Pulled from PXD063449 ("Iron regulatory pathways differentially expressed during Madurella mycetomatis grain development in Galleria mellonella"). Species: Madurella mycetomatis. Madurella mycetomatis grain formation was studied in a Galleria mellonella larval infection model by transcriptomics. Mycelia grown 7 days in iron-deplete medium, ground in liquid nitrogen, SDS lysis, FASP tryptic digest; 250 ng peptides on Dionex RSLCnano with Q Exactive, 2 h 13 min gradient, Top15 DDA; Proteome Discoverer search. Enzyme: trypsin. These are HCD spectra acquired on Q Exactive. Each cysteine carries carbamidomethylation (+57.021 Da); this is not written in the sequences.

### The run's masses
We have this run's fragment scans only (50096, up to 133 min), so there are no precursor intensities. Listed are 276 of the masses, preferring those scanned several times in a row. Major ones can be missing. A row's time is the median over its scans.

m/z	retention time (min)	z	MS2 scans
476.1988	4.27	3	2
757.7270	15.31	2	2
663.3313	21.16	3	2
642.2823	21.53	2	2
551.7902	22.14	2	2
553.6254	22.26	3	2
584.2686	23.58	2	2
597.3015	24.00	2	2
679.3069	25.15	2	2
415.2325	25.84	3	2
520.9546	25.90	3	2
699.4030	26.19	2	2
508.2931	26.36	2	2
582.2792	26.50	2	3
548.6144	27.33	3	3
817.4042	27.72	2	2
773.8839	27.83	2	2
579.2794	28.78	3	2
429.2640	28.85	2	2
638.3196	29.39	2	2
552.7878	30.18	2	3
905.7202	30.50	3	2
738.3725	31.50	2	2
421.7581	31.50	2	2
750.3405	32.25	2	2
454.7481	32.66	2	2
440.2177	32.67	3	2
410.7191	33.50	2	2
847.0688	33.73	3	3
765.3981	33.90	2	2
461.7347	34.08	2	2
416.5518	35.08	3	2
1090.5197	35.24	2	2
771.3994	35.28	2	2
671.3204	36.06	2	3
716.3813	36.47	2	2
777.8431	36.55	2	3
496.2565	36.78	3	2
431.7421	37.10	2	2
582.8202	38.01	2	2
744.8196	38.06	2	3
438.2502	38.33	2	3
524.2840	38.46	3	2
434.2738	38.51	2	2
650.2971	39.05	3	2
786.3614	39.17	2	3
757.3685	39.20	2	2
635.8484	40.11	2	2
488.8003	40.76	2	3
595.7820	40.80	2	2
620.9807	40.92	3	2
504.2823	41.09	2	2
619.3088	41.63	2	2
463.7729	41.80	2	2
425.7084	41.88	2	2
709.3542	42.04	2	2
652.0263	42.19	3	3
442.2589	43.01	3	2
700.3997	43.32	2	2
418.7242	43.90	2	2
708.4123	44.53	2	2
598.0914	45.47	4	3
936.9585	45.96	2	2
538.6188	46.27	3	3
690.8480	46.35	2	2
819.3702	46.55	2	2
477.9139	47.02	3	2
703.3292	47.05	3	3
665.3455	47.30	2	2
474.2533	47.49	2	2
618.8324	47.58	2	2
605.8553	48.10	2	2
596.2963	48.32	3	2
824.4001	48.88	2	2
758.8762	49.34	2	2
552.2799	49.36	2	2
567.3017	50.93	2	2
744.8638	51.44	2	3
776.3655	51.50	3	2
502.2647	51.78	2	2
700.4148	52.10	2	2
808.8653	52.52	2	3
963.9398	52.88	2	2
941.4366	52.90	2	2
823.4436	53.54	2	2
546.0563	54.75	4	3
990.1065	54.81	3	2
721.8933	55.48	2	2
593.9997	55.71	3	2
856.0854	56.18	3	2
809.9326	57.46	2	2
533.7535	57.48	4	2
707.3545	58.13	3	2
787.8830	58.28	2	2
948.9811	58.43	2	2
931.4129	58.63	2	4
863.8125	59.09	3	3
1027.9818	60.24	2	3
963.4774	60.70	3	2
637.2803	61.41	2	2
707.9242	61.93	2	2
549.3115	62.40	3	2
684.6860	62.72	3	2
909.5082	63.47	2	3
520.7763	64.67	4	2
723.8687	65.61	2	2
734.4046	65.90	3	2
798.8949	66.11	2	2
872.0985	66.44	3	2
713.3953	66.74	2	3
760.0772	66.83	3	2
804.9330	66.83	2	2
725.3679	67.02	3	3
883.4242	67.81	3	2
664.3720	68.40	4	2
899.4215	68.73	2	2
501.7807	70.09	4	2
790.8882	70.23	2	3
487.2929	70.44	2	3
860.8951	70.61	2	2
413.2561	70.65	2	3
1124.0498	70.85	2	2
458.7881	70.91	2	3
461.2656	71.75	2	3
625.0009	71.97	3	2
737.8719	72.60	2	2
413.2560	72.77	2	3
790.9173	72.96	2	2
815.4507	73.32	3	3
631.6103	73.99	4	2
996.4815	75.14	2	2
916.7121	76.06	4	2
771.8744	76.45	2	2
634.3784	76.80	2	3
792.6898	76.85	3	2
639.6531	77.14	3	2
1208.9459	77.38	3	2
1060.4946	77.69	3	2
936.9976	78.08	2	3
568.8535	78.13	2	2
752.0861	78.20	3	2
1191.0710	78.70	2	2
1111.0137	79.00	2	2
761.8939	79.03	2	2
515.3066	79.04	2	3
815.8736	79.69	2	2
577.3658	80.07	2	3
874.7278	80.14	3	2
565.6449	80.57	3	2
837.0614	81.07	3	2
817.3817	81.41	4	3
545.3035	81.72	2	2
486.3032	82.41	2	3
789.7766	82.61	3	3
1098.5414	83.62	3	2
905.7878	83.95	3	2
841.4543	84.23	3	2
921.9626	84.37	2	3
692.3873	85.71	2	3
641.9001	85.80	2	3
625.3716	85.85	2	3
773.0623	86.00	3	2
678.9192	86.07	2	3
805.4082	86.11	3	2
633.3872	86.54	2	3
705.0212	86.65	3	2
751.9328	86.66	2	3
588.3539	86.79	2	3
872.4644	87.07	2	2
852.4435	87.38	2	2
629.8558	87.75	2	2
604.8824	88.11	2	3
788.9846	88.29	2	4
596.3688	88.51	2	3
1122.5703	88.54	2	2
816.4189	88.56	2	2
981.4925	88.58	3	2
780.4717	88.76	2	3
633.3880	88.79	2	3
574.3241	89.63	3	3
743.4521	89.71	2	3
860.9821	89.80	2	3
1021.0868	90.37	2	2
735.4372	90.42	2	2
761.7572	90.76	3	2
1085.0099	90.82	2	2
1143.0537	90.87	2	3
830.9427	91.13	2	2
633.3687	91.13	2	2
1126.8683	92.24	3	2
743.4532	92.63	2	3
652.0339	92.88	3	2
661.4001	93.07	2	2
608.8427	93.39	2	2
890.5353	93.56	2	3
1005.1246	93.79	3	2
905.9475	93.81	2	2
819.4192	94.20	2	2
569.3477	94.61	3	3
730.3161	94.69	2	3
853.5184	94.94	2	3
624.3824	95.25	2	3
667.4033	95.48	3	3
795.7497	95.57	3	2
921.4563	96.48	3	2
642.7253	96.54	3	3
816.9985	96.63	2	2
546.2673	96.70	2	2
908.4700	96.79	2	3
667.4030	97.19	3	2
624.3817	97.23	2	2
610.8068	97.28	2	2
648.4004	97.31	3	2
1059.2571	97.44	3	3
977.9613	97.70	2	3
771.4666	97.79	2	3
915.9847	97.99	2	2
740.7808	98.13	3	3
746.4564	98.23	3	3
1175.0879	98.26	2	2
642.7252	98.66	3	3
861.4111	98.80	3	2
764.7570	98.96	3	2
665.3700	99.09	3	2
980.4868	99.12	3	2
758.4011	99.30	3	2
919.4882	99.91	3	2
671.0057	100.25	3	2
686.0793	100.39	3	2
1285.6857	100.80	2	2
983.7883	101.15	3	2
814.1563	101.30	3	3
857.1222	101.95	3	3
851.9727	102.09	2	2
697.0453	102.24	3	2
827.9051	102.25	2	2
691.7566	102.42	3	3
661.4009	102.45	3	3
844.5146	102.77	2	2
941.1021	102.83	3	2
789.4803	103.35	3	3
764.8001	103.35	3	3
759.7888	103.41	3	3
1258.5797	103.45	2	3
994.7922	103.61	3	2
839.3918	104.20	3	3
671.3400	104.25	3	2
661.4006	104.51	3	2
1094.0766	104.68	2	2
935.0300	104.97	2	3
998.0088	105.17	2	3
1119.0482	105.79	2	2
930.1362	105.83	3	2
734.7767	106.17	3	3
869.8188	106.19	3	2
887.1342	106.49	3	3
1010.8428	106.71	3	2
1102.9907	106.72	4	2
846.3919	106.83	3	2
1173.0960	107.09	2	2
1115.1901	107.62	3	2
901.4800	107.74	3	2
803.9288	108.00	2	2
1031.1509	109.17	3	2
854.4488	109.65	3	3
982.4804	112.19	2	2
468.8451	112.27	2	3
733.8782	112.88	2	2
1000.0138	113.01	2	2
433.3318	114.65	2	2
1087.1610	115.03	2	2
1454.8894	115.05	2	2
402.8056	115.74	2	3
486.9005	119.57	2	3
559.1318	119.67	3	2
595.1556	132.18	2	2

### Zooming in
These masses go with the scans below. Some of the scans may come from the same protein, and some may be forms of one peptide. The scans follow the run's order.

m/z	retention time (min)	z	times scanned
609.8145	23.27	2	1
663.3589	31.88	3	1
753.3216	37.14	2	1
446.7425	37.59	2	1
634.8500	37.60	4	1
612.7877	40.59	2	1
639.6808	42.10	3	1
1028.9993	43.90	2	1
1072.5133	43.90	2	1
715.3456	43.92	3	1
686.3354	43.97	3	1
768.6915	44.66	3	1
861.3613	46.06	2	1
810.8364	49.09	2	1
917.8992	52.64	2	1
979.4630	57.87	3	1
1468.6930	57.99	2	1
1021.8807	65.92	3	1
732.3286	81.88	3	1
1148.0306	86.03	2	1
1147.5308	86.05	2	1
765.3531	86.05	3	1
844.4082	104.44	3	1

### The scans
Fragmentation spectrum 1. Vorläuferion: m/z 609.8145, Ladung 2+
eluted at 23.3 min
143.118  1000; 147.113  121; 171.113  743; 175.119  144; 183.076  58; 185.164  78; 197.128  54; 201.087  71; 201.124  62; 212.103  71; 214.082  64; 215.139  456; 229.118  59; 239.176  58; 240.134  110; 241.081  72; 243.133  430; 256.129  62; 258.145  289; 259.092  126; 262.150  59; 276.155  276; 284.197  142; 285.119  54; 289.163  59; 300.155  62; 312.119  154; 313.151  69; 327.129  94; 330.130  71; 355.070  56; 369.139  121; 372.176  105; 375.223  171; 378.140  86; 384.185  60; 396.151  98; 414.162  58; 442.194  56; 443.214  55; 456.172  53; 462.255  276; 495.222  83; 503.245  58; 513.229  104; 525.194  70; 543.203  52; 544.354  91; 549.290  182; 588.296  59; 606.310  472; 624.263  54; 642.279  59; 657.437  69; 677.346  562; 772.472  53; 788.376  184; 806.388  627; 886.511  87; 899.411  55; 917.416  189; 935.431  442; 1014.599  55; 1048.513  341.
Proposed peptide: AVLEEAGSSVEK
Confidence: near certain, 99%
Protein: 2-iminobutanoate/2-iminopropanoate deaminase (MMYC01_202350, A0A175WEF5)
Ions assigned: 143.12 (a2), 147.11 (y1), 171.11 (b2), 183.08 (int(EA-H2O)), 201.09 (int(EA)), 201.12 (int(VE-CO)), 215.14 (int(LE-CO)), 229.12 (int(VE)), 241.08 (int(EE-H2O)), 243.13 (int(LE)), 258.15 (y2-H2O), 259.09 (int(EE)), 276.16 (y2), 284.20 (b3), 312.12 (int(EEA-H2O)), 330.13 (int(EEA)), 372.18 (int(LEE)), 375.22 (y3), 443.21 (int(LEEA)), 462.26 (y4), 549.29 (y5), 588.30 (y6-H2O), 606.31 (y6), 677.35 (y7), 788.38 (y8-H2O), 806.39 (y8), 917.42 (y9-H2O), 935.43 (y9), 1048.51 (y10)

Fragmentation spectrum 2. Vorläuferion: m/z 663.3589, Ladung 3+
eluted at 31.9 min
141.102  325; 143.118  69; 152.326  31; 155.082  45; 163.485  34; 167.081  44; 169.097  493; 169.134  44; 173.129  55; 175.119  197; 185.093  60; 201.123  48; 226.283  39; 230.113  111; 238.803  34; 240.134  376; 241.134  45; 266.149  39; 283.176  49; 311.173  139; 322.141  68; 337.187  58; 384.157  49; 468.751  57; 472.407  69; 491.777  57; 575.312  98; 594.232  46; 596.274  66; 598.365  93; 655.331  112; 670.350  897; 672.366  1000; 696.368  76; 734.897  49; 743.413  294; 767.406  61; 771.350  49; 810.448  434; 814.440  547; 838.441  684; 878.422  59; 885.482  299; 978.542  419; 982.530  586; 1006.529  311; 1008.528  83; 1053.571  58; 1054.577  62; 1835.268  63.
Proposed peptide: GIVREDPAPAPAAAPSLAER
Confidence: near certain, 99%
Protein: MICOS complex subunit MIC12 (MMYC01_203234, A0A175W6E9)
Ions assigned: 141.10 (int(PA-CO)), 143.12 (a2), 167.08 (int(PS-H2O)), 169.10 (int(PA)), 173.13 (int(SL-CO)), 175.12 (y1), 185.09 (int(PS)), 201.12 (int(SL)), 240.13 (int(APA)), 266.15 (int(PAP)), 311.17 (int(APAA)), 337.19 (int(PAPA)), 575.31 (y5), 670.35 (b6), 672.37 (y6), 743.41 (y7), 767.41 (b7), 810.45 (a8), 814.44 (y8), 838.44 (b8), 885.48 (y9), 978.54 (a10), 982.53 (y10), 1006.53 (b10), 1053.57 (y11), 1054.58 (y11 iso1)

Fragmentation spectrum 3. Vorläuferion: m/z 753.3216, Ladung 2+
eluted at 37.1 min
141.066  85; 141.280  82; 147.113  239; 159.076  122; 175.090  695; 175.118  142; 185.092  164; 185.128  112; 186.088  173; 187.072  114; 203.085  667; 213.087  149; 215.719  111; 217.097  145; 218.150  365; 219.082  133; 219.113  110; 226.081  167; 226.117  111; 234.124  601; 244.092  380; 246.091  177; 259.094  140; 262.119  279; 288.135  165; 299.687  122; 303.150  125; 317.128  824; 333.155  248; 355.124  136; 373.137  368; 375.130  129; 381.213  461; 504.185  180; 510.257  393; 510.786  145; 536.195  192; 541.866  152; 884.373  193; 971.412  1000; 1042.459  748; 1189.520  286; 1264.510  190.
Proposed peptide: MANFASMNEEYAK
Confidence: near certain, 99%
Protein: 2-iminobutanoate/2-iminopropanoate deaminase (MMYC01_202350, A0A175WEF5)
Ions assigned: 141.07 (int(AS-H2O)), 147.11 (y1), 159.08 (int(AS)), 175.09 (a2), 186.09 (int(AN)), 203.09 (b2), 218.15 (y2), 219.08 (int(SM)), 219.11 (int(FA)), 226.08 (int(NE-H2O)), 234.12 (int(NF-CO)), 244.09 (int(NE)), 246.09 (int(MN)), 259.09 (int(EE)), 262.12 (int(NF)), 317.13 (b3), 333.16 (int(ANF)), 355.12 (int(NEE-H2O)), 373.14 (int(NEE)), 381.21 (y3), 510.26 (y4), 536.20 (int(NEEY)), 884.37 (y7), 971.41 (y8), 1042.46 (y9), 1189.52 (y10)

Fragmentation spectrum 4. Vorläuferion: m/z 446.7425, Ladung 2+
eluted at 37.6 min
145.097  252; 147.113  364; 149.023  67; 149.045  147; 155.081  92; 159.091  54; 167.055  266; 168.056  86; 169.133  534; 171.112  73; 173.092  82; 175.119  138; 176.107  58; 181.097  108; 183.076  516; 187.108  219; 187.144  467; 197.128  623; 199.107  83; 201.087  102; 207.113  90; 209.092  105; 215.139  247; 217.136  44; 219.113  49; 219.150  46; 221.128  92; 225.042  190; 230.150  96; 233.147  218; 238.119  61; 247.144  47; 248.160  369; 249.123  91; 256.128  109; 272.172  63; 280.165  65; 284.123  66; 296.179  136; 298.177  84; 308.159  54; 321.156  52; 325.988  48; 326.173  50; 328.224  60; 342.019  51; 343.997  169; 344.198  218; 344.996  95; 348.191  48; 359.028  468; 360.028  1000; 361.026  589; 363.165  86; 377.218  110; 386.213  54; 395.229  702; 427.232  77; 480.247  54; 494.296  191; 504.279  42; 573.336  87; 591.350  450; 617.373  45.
Proposed peptide: (+42.01)-SATPVFTK
Confidence: near certain, 99%
Protein: 2-iminobutanoate/2-iminopropanoate deaminase (MMYC01_202350, A0A175WEF5)
Ions assigned: 147.11 (y1), 173.09 (a2), 183.08 (b2-H2O), 201.09 (b2), 230.15 (y2-H2O), 248.16 (y2), 280.17 (int(TPV-H2O)), 284.12 (b3-H2O), 296.18 (y5++), 298.18 (int(TPV)), 344.20 (int(PVF)), 348.19 (int(VFT)), 377.22 (y3-H2O), 395.23 (y3), 480.25 (b5-H2O), 494.30 (y4), 573.34 (y5-H2O), 591.35 (y5)

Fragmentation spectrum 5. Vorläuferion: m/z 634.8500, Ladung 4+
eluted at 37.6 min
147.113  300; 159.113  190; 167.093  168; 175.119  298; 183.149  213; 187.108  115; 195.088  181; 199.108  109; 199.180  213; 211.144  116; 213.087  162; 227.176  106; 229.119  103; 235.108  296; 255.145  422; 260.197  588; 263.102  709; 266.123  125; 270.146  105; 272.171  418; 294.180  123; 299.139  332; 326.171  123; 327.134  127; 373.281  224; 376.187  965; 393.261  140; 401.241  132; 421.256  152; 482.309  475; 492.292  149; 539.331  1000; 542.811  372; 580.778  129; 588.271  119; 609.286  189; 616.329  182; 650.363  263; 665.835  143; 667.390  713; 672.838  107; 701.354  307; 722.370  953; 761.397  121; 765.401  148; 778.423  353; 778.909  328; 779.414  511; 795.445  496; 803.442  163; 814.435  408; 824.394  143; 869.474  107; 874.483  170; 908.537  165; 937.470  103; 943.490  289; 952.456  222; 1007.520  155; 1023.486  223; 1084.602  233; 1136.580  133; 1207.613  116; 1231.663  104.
Proposed peptide: unidentified

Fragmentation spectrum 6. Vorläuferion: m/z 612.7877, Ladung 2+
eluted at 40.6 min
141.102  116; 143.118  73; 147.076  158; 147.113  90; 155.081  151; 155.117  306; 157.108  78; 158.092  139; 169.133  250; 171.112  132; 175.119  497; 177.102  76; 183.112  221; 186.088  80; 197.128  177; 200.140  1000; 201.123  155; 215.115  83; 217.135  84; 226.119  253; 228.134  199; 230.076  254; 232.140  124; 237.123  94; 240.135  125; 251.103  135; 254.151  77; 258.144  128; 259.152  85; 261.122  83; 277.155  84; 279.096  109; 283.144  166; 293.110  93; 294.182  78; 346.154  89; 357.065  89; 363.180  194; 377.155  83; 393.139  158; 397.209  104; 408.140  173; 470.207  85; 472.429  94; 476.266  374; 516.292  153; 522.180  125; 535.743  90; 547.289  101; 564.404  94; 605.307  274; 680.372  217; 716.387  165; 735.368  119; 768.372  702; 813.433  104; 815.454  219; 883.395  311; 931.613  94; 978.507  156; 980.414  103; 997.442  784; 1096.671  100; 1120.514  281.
Proposed peptide: not identified

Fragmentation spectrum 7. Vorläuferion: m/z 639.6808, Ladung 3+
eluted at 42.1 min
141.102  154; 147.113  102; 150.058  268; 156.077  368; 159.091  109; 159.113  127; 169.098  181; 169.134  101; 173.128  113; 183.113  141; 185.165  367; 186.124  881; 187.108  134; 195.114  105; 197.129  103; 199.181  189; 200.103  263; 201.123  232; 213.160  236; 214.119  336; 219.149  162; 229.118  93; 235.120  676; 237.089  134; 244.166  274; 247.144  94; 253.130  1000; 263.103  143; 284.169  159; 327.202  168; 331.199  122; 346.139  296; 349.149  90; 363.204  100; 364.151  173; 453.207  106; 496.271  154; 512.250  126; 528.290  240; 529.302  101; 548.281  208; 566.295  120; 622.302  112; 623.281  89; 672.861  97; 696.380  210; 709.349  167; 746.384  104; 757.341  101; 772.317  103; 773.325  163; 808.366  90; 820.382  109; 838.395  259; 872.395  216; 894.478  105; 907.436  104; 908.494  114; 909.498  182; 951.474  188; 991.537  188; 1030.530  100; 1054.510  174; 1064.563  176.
Proposed peptide: LVYTPPPASPPTPAPFHK
Confidence: very likely, 90%
Protein: MICOS complex subunit MIC12 (MMYC01_203234, A0A175W6E9)
Ions assigned: 147.11 (y1), 185.17 (a2), 213.16 (b2), 284.17 (y2), 496.27 (y9++), 528.29 (y4), 566.30 (y11-H2O++), 696.38 (y6), 894.48 (y8), 908.49 (b9-H2O), 991.54 (y9)

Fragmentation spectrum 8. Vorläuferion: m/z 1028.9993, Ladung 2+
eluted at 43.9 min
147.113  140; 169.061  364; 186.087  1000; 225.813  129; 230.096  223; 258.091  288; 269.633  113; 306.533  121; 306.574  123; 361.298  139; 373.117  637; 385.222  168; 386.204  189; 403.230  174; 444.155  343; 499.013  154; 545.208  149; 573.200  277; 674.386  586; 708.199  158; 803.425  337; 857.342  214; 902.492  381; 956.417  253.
Proposed peptide: GQIPCDAEGNLVEGTIQQK
Confidence: very likely, 90%
Protein: 2-iminobutanoate/2-iminopropanoate deaminase (MMYC01_202350, A0A175WEF5)
Ions assigned: 147.11 (y1), 169.06 (b2-NH3), 186.09 (b2), 230.10 (int(PC-CO)), 258.09 (int(PC)), 373.12 (int(PCD)), 385.22 (y3-H2O), 386.20 (y3-NH3), 403.23 (y3), 444.16 (int(PCDA)), 573.20 (int(PCDAE)), 674.39 (y6), 803.43 (y7), 902.49 (y8)

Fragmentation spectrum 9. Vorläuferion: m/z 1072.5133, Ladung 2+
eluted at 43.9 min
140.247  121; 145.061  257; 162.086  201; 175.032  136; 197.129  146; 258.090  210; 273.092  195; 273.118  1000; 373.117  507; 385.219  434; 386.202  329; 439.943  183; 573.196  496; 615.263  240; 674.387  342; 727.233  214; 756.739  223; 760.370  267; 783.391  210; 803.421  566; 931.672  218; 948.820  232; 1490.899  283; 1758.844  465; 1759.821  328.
Relative to scan 8, the neutral mass is about 87.03 Da heavier. Shared peaks include that scan's y6 and y7. Shifted by that mass: that scan's b2 to 273.12 (b3 here).
Proposed peptide: SGQIPCDAEGNLVEGTIQQK
Confidence: very likely, 90%
Protein: 2-iminobutanoate/2-iminopropanoate deaminase (MMYC01_202350, A0A175WEF5)
Ions assigned: 145.06 (b2), 273.12 (b3), 373.12 (int(PCD)), 385.22 (y3-H2O), 386.20 (b4), 573.20 (int(PCDAE)), 674.39 (y6), 803.42 (y7), 1758.84 (y16)

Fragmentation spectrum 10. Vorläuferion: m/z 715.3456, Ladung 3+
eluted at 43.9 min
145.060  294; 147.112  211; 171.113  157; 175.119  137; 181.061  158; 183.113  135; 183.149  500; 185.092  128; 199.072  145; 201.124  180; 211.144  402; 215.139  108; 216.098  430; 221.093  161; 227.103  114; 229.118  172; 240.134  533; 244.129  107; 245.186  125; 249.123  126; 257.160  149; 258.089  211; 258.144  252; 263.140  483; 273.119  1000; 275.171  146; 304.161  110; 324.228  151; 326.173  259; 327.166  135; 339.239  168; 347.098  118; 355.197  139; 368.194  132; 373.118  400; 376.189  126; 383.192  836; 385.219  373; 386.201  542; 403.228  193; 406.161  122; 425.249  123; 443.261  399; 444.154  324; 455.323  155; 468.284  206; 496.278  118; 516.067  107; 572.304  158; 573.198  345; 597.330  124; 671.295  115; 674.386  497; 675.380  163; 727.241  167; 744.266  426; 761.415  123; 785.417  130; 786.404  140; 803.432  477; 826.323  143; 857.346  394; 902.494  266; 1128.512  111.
The same neutral mass as scan 9, in a different charge state and at about the same time. The peaks in common include scan 9's b2, b3, b4, y6 and y7.
Proposed peptide: SGQIPCDAEGNLVEGTIQQK
Confidence: very likely, 90%
Protein: 2-iminobutanoate/2-iminopropanoate deaminase (MMYC01_202350, A0A175WEF5)
Ions assigned: 145.06 (b2), 147.11 (y1), 257.16 (y2-H2O), 258.14 (y2-NH3), 273.12 (b3), 275.17 (y2), 368.19 (b4-H2O), 373.12 (int(PCD)), 385.22 (y3-H2O), 386.20 (b4), 403.23 (y3), 444.15 (int(PCDA)), 573.20 (int(PCDAE)), 674.39 (y6), 785.42 (y7-H2O), 786.40 (y7-NH3), 803.43 (y7), 902.49 (y8)

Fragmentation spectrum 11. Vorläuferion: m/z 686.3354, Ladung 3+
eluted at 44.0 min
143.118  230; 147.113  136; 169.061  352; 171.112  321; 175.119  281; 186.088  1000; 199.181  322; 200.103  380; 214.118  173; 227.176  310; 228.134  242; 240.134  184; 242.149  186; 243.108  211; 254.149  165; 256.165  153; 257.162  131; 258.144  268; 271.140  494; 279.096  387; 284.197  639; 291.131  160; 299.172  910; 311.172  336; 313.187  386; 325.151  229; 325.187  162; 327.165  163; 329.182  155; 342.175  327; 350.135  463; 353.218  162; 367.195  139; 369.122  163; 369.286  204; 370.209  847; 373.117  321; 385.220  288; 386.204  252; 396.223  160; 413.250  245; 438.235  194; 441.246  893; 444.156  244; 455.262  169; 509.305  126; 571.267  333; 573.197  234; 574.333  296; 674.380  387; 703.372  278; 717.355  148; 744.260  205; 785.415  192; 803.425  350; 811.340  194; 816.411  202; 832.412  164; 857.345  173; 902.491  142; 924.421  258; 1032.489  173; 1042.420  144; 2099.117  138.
Same neutral mass as scan 8, in a different charge state and at about the same time. Recurring here: scan 8's b2, y1, y6, y7 and y8.
Proposed peptide: GQIPCDAEGNLVEGTIQQK
Confidence: very likely, 90%
Protein: 2-iminobutanoate/2-iminopropanoate deaminase (MMYC01_202350, A0A175WEF5)
Ions assigned: 147.11 (y1), 169.06 (b2-NH3), 186.09 (b2), 257.16 (y2-H2O), 258.14 (y2-NH3), 299.17 (b3), 329.18 (y6-NH3++), 370.21 (int(IQQ)), 373.12 (int(PCD)), 385.22 (y3-H2O), 386.20 (y3-NH3), 396.22 (b4), 444.16 (int(PCDA)), 573.20 (int(PCDAE)), 674.38 (y6), 785.42 (y7-H2O), 803.43 (y7), 902.49 (y8), 1042.42 (b10)

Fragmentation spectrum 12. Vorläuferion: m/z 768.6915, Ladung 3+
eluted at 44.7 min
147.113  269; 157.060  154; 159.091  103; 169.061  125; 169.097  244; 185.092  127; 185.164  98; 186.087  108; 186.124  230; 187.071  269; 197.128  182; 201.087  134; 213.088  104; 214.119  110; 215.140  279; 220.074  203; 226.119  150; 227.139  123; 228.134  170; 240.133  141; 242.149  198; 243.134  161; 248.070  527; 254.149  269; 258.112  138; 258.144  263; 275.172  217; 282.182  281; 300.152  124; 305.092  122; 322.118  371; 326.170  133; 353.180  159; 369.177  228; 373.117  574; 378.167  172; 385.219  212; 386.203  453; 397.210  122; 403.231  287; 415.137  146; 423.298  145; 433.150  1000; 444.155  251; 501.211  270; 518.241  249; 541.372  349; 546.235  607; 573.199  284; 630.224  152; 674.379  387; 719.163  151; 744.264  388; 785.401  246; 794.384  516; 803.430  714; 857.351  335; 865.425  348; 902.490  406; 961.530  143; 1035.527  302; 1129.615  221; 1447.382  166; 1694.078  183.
Against scan 10, the neutral mass is about 160.04 Da heavier. Shared peaks include scan 10's y1, y2, y3, y6, y7 and y8. Shifted by that mass: scan 10's b2 to 305.09 (b3 here), b3 to 433.15 (b4 here), b4 to 546.24 (b5 here).
Proposed peptide: CSGQIPCDAEGNLVEGTIQQK
Confidence: near certain, 99%
Protein: 2-iminobutanoate/2-iminopropanoate deaminase (MMYC01_202350, A0A175WEF5)
Ions assigned: 147.11 (y1), 220.07 (a2), 248.07 (b2), 258.14 (y2-NH3), 275.17 (y2), 305.09 (b3), 373.12 (int(PCD)), 385.22 (y3-H2O), 386.20 (y3-NH3), 403.23 (y3), 415.14 (b4-H2O), 433.15 (b4), 444.16 (int(PCDA)), 518.24 (a5), 546.24 (b5), 573.20 (int(PCDAE)), 674.38 (y6), 803.43 (y7), 902.49 (y8), 1129.62 (y10)

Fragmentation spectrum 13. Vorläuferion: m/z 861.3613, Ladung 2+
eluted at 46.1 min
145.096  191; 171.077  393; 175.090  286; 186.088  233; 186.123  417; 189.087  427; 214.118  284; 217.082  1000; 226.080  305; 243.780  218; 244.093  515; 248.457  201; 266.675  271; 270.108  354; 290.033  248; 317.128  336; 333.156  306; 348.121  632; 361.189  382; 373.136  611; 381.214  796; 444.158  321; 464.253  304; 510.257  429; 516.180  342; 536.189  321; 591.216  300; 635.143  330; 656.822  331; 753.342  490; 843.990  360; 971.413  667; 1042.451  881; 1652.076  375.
Compared with scan 3, this peptide measures about 216.08 Da heavier. Shared peaks include scan 3's y3, y4, y8 and y9.
Proposed peptide: TDMANFASMNEEYAK
Confidence: near certain, 99%
Protein: 2-iminobutanoate/2-iminopropanoate deaminase (MMYC01_202350, A0A175WEF5)
Ions assigned: 186.09 (int(AN)), 189.09 (a2), 217.08 (b2), 244.09 (int(NE)), 317.13 (int(MAN)), 333.16 (int(ANF)), 348.12 (b3), 373.14 (int(NEE)), 381.21 (y3), 510.26 (y4), 516.18 (b5-NH3), 753.34 (y6), 971.41 (y8), 1042.45 (y9)

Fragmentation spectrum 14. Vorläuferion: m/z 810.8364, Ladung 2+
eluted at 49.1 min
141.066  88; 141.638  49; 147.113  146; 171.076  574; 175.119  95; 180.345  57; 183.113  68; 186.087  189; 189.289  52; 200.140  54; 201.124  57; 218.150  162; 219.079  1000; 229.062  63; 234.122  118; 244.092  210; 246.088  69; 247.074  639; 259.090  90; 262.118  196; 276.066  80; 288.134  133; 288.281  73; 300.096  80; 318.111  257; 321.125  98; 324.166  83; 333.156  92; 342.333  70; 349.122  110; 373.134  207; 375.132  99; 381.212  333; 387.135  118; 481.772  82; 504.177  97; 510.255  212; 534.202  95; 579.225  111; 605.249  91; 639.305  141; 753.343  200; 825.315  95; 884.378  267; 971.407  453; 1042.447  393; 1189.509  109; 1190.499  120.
Relative to scan 13, this peptide measures about 101.05 Da lighter. The peaks in common include scan 13's y3, y4, y6, y8 and y9. Moved by the same mass: scan 13's b3 to 247.07 (b2 here).
Proposed peptide: DMANFASMNEEYAK
Confidence: near certain, 99%
Protein: 2-iminobutanoate/2-iminopropanoate deaminase (MMYC01_202350, A0A175WEF5)
Ions assigned: 147.11 (y1), 186.09 (int(AN)), 200.14 (y2-H2O), 201.12 (y2-NH3), 218.15 (y2), 219.08 (a2), 229.06 (b2-H2O), 234.12 (int(NF-CO)), 244.09 (int(NE)), 246.09 (int(MN)), 247.07 (b2), 259.09 (int(EE)), 262.12 (int(NF)), 300.10 (b3-H2O), 318.11 (b3), 333.16 (int(ANF)), 373.13 (int(NEE)), 375.13 (int(MNE)), 381.21 (y3), 504.18 (int(MNEE)), 510.26 (y4), 579.23 (b5), 639.31 (y5), 753.34 (y6), 884.38 (y7), 971.41 (y8), 1042.45 (y9), 1189.51 (y10)

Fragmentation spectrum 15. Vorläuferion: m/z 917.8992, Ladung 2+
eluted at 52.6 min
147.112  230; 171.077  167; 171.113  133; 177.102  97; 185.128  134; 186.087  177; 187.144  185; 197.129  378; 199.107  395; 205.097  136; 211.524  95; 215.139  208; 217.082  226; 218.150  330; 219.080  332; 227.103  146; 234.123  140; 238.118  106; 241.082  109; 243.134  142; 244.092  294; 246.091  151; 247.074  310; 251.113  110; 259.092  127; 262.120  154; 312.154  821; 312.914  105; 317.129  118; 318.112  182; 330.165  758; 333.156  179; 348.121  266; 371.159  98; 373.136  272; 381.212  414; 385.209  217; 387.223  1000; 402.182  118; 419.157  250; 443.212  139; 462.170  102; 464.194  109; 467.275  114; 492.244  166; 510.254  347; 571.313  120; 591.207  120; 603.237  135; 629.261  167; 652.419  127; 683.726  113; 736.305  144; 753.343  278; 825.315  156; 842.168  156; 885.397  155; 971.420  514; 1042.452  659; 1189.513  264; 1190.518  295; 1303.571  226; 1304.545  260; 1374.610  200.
Relative to scan 13, the neutral mass is about 113.08 Da heavier. Shared peaks include scan 13's y3, y4, y6, y8 and y9. Shifted by that mass: that scan's b2 to 330.17 (b3 here).
Proposed peptide: LTDMANFASMNEEYAK
Confidence: near certain, 99%
Protein: 2-iminobutanoate/2-iminopropanoate deaminase (MMYC01_202350, A0A175WEF5)
Ions assigned: 147.11 (y1), 186.09 (int(AN)), 187.14 (a2), 197.13 (b2-H2O), 215.14 (b2), 217.08 (int(TD)), 218.15 (y2), 219.08 (int(SM)), 234.12 (int(NF-CO)), 241.08 (int(EE-H2O)), 244.09 (int(NE)), 246.09 (int(MN)), 247.07 (int(DM)), 259.09 (int(EE)), 262.12 (int(NF)), 312.15 (b3-H2O), 317.13 (int(MAN)), 318.11 (int(DMA)), 330.17 (b3), 333.16 (int(ANF)), 348.12 (int(TDM)), 373.14 (int(NEE)), 381.21 (y3), 419.16 (int(TDMA)), 464.19 (int(MANF)), 492.24 (y4-H2O), 510.25 (y4), 629.26 (b6-NH3), 736.31 (y6-NH3), 753.34 (y6), 971.42 (y8), 1042.45 (y9), 1189.51 (y10), 1190.52 (y10 iso1), 1303.57 (y11), 1374.61 (y12)

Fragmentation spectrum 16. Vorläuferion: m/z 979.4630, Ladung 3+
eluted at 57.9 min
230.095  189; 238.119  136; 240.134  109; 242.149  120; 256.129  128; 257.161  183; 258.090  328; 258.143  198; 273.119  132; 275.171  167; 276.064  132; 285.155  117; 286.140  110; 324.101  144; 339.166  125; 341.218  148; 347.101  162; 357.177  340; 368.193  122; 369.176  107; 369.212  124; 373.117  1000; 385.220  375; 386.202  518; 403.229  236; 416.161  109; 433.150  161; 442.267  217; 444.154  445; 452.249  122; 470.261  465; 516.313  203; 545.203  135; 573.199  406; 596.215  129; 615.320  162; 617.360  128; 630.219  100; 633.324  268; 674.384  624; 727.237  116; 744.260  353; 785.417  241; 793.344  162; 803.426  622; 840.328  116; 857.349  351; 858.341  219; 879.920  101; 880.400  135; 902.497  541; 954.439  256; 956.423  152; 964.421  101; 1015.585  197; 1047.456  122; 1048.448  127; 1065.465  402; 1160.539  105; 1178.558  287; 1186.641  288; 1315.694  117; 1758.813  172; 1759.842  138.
Relative to scan 12, this peptide measures about 632.31 Da heavier. Shared peaks include scan 12's y2, y3, y6, y7 and y8. Moved by the same mass: scan 12's b4 to 1065.47 (b10 here), b5 to 1178.56 (b11 here).
Proposed peptide: TPSAIYCSGQIPCDAEGNLVEGTIQQK
Confidence: near certain, 99%
Protein: 2-iminobutanoate/2-iminopropanoate deaminase (MMYC01_202350, A0A175WEF5)
Ions assigned: 230.10 (int(PC-CO)), 238.12 (int(PSA-H2O)), 242.15 (int(QI)), 256.13 (int(PSA)), 257.16 (y2-H2O), 258.09 (int(PC)), 258.14 (a3), 273.12 (int(SGQ)), 275.17 (y2), 276.06 (int(CD)), 285.16 (int(GNL)), 286.14 (b3), 324.10 (int(YC)), 339.17 (b4-H2O), 347.10 (int(CDA)), 357.18 (b4), 369.21 (int(PSAI)), 373.12 (int(PCD)), 385.22 (y3-H2O), 386.20 (y3-NH3), 403.23 (y3), 433.15 (int(CSGQ)), 442.27 (a5), 444.15 (int(PCDA)), 452.25 (b5-H2O), 470.26 (b5), 516.31 (y4), 573.20 (int(PCDAE)), 615.32 (b6-H2O), 617.36 (y5), 630.22 (int(PCDAEG)), 633.32 (b6), 674.38 (y6), 785.42 (y7-H2O), 803.43 (y7), 879.92 (y16++), 902.50 (y8), 1015.59 (y9), 1047.46 (b10-H2O), 1048.45 (b10-NH3), 1065.47 (b10), 1160.54 (b11-H2O), 1178.56 (b11), 1186.64 (y11), 1315.69 (y12)

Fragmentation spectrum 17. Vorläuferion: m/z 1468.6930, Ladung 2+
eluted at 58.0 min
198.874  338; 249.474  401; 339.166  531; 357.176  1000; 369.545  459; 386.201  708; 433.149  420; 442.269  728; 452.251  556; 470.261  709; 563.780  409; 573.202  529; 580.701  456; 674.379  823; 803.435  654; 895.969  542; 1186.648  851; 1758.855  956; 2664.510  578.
Same neutral mass as scan 16, in a different charge state and at about the same time. Recurring here: scan 16's b4, b5, y6, y7 and y11.
Proposed peptide: TPSAIYCSGQIPCDAEGNLVEGTIQQK
Confidence: toss-up, 60%
Protein: 2-iminobutanoate/2-iminopropanoate deaminase (MMYC01_202350, A0A175WEF5), if the peptide is right
Ions assigned: 339.17 (b4-H2O), 357.18 (b4), 386.20 (y3-NH3), 433.15 (int(CSGQ)), 442.27 (a5), 452.25 (b5-H2O), 470.26 (b5), 573.20 (int(PCDAE)), 674.38 (y6), 803.44 (y7), 1186.65 (y11), 1758.86 (y16)

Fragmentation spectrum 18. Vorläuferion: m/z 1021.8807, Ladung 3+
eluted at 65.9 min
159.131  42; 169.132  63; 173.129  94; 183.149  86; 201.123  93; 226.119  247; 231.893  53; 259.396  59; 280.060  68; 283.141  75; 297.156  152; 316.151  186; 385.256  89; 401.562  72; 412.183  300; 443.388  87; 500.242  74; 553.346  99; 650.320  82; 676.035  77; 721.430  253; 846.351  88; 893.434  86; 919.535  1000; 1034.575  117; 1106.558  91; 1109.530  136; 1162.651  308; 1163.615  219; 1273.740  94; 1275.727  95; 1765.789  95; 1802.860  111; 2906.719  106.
Proposed peptide: ASVGQTAAPQPLAAPQADLIGADPTPAPAPLR isolated at M+1
Confidence: toss-up, 60%
Protein: ADP-ribosylation factor GTPase-activating protein AGD5 (MMYC01_200037, A0A150ATI6), if the peptide is right
Ions assigned: 297.16 (b4-H2O), 385.26 (y3), 412.18 (int(PQAD)), 553.35 (y5), 721.43 (y7), 893.43 (b10-H2O), 919.54 (y9), 1034.58 (y10), 1275.73 (y13)

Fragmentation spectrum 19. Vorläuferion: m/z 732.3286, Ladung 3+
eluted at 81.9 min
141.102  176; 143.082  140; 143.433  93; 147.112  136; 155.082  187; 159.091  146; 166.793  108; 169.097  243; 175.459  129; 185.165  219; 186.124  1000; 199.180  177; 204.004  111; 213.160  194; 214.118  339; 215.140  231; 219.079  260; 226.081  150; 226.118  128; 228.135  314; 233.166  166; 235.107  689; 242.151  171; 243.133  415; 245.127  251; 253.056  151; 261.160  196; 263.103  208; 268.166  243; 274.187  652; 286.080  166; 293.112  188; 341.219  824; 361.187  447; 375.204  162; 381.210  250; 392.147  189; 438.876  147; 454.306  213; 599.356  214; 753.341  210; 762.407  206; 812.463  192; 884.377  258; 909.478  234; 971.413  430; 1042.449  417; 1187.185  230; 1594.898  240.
Against scan 15, this peptide measures about 360.18 Da heavier. Shared peaks include that scan's y1, y3, y6, y8 and y9.
Proposed peptide: NVFLTDMANFASMNEEYAK
Confidence: very likely, 90%
Protein: 2-iminobutanoate/2-iminopropanoate deaminase (MMYC01_202350, A0A175WEF5)
Ions assigned: 147.11 (y1), 186.12 (a2), 214.12 (b2), 361.19 (b3), 381.21 (y3), 753.34 (y6), 884.38 (y7), 971.41 (y8), 1042.45 (y9)

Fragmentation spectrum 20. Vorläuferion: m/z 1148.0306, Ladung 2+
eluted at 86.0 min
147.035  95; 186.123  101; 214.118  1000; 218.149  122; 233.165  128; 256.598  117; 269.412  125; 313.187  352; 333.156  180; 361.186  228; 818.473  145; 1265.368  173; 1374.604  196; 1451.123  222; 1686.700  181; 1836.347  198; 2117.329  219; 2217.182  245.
Proposed peptide: VNVFLTDMANFASMNEEYAK isolated at M+1
Confidence: toss-up, 60%
Protein: 2-iminobutanoate/2-iminopropanoate deaminase (MMYC01_202350, A0A175WEF5), if the peptide is right
Ions assigned: 186.12 (a2), 214.12 (b2), 218.15 (y2), 313.19 (b3), 333.16 (int(ANF)), 361.19 (int(NVF)), 1374.60 (y12)

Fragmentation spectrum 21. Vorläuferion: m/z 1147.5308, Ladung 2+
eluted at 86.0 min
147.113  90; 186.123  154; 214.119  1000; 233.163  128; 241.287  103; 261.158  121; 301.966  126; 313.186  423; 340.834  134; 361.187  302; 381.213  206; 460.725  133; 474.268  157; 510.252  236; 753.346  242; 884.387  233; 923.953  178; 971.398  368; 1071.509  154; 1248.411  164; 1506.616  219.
Against scan 19, the neutral mass is about 99.08 Da heavier. Recurring here: scan 19's y1, y3, y6, y7 and y8.
Proposed peptide: VNVFLTDMANFASMNEEYAK
Confidence: very likely, 90%
Protein: 2-iminobutanoate/2-iminopropanoate deaminase (MMYC01_202350, A0A175WEF5)
Ions assigned: 147.11 (y1), 186.12 (a2), 214.12 (b2), 233.16 (int(FL-CO)), 261.16 (int(FL)), 313.19 (b3), 361.19 (int(NVF)), 381.21 (y3), 474.27 (int(NVFL)), 510.25 (y4), 753.35 (y6), 884.39 (y7), 971.40 (y8)

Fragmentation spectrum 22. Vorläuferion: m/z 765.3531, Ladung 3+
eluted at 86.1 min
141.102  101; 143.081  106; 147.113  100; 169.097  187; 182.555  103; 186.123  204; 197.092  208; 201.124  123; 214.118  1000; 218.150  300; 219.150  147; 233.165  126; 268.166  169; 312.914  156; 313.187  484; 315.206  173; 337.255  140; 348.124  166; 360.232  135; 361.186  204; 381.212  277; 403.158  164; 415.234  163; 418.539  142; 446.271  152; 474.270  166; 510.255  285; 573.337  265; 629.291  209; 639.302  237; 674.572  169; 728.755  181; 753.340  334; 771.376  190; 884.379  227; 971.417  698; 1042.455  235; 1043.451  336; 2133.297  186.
Same neutral mass as scan 21, in a different charge state and at about the same time. The peaks in common include that scan's b2, b3, y1, y3, y4, y6, y7 and y8.
Proposed peptide: VNVFLTDMANFASMNEEYAK
Confidence: near certain, 99%
Protein: 2-iminobutanoate/2-iminopropanoate deaminase (MMYC01_202350, A0A175WEF5)
Ions assigned: 147.11 (y1), 186.12 (a2), 197.09 (b2-NH3), 201.12 (y2-NH3), 214.12 (b2), 218.15 (y2), 313.19 (b3), 348.12 (int(TDM)), 361.19 (int(NVF)), 381.21 (y3), 474.27 (int(NVFL)), 510.26 (y4), 573.34 (b5), 639.30 (y5), 753.34 (y6), 884.38 (y7), 971.42 (y8), 1042.46 (y9)

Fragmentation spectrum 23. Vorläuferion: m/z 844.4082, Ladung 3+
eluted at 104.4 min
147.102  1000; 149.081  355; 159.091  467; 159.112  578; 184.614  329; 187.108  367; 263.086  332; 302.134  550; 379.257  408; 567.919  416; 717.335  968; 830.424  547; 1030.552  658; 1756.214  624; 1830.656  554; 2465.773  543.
Proposed peptide: SVDLDAWTDEQLQSILNWGNAR
Confidence: toss-up, 60%
Protein: ADP-ribosylation factor GTPase-activating protein AGD5 (MMYC01_200037, A0A150ATI6), if the peptide is right
Ions assigned: 159.09 (W immonium), 159.11 (a2), 187.11 (b2), 302.13 (b3), 717.34 (y6), 830.42 (y7), 1030.55 (y9)

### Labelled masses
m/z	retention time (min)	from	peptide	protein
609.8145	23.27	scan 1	AVLEEAGSSVEK	2-iminobutanoate/2-iminopropanoate deaminase (A0A175WEF5)
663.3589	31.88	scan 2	GIVREDPAPAPAAAPSLAER	MICOS complex subunit MIC12 (A0A175W6E9)
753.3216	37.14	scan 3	MANFASMNEEYAK	2-iminobutanoate/2-iminopropanoate deaminase (A0A175WEF5)
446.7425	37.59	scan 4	(+42.01)-SATPVFTK	2-iminobutanoate/2-iminopropanoate deaminase (A0A175WEF5)
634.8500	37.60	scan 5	unknown	-
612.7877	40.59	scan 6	unknown	-
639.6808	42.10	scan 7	LVYTPPPASPPTPAPFHK	MICOS complex subunit MIC12 (A0A175W6E9)
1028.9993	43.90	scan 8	GQIPCDAEGNLVEGTIQQK	2-iminobutanoate/2-iminopropanoate deaminase (A0A175WEF5)
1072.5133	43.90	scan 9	SGQIPCDAEGNLVEGTIQQK	2-iminobutanoate/2-iminopropanoate deaminase (A0A175WEF5)
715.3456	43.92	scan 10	SGQIPCDAEGNLVEGTIQQK	2-iminobutanoate/2-iminopropanoate deaminase (A0A175WEF5)
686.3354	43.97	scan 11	GQIPCDAEGNLVEGTIQQK	2-iminobutanoate/2-iminopropanoate deaminase (A0A175WEF5)
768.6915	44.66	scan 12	CSGQIPCDAEGNLVEGTIQQK	2-iminobutanoate/2-iminopropanoate deaminase (A0A175WEF5)
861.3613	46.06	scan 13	TDMANFASMNEEYAK	2-iminobutanoate/2-iminopropanoate deaminase (A0A175WEF5)
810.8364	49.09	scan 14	DMANFASMNEEYAK	2-iminobutanoate/2-iminopropanoate deaminase (A0A175WEF5)
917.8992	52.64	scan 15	LTDMANFASMNEEYAK	2-iminobutanoate/2-iminopropanoate deaminase (A0A175WEF5)
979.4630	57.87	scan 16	TPSAIYCSGQIPCDAEGNLVEGTIQQK	2-iminobutanoate/2-iminopropanoate deaminase (A0A175WEF5)
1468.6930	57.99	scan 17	TPSAIYCSGQIPCDAEGNLVEGTIQQK (uncertain)	2-iminobutanoate/2-iminopropanoate deaminase (A0A175WEF5), if the peptide is right
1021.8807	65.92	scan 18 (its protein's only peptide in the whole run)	ASVGQTAAPQPLAAPQADLIGADPTPAPAPLR isolated at M+1 (uncertain)	ADP-ribosylation factor GTPase-activating protein AGD5 (A0A150ATI6), if the peptide is right (rests on one peptide)
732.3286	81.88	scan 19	NVFLTDMANFASMNEEYAK	2-iminobutanoate/2-iminopropanoate deaminase (A0A175WEF5)
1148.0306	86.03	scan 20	VNVFLTDMANFASMNEEYAK isolated at M+1 (uncertain)	2-iminobutanoate/2-iminopropanoate deaminase (A0A175WEF5), if the peptide is right
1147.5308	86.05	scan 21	VNVFLTDMANFASMNEEYAK	2-iminobutanoate/2-iminopropanoate deaminase (A0A175WEF5)
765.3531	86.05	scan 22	VNVFLTDMANFASMNEEYAK	2-iminobutanoate/2-iminopropanoate deaminase (A0A175WEF5)
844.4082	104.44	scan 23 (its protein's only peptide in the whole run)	SVDLDAWTDEQLQSILNWGNAR (uncertain)	ADP-ribosylation factor GTPase-activating protein AGD5 (A0A150ATI6), if the peptide is right (rests on one peptide)

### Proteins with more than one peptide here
- Scans 1, 3, 4, 8, 9, 10, 11, 12, 13, 14, 15, 16, 19, 21 and 22: 12 peptides of 2-iminobutanoate/2-iminopropanoate deaminase (MMYC01_202350, A0A175WEF5). These scans cover residues 2-9, 33-59, 69-80 and 84-103 of its 133 residues. Scans 17 and 20 may belong here too.
- Scans 2 and 7: 2 peptides of MICOS complex subunit MIC12 (MMYC01_203234, A0A175W6E9). These scans cover residues 143-162 and 165-182 of its 287 residues.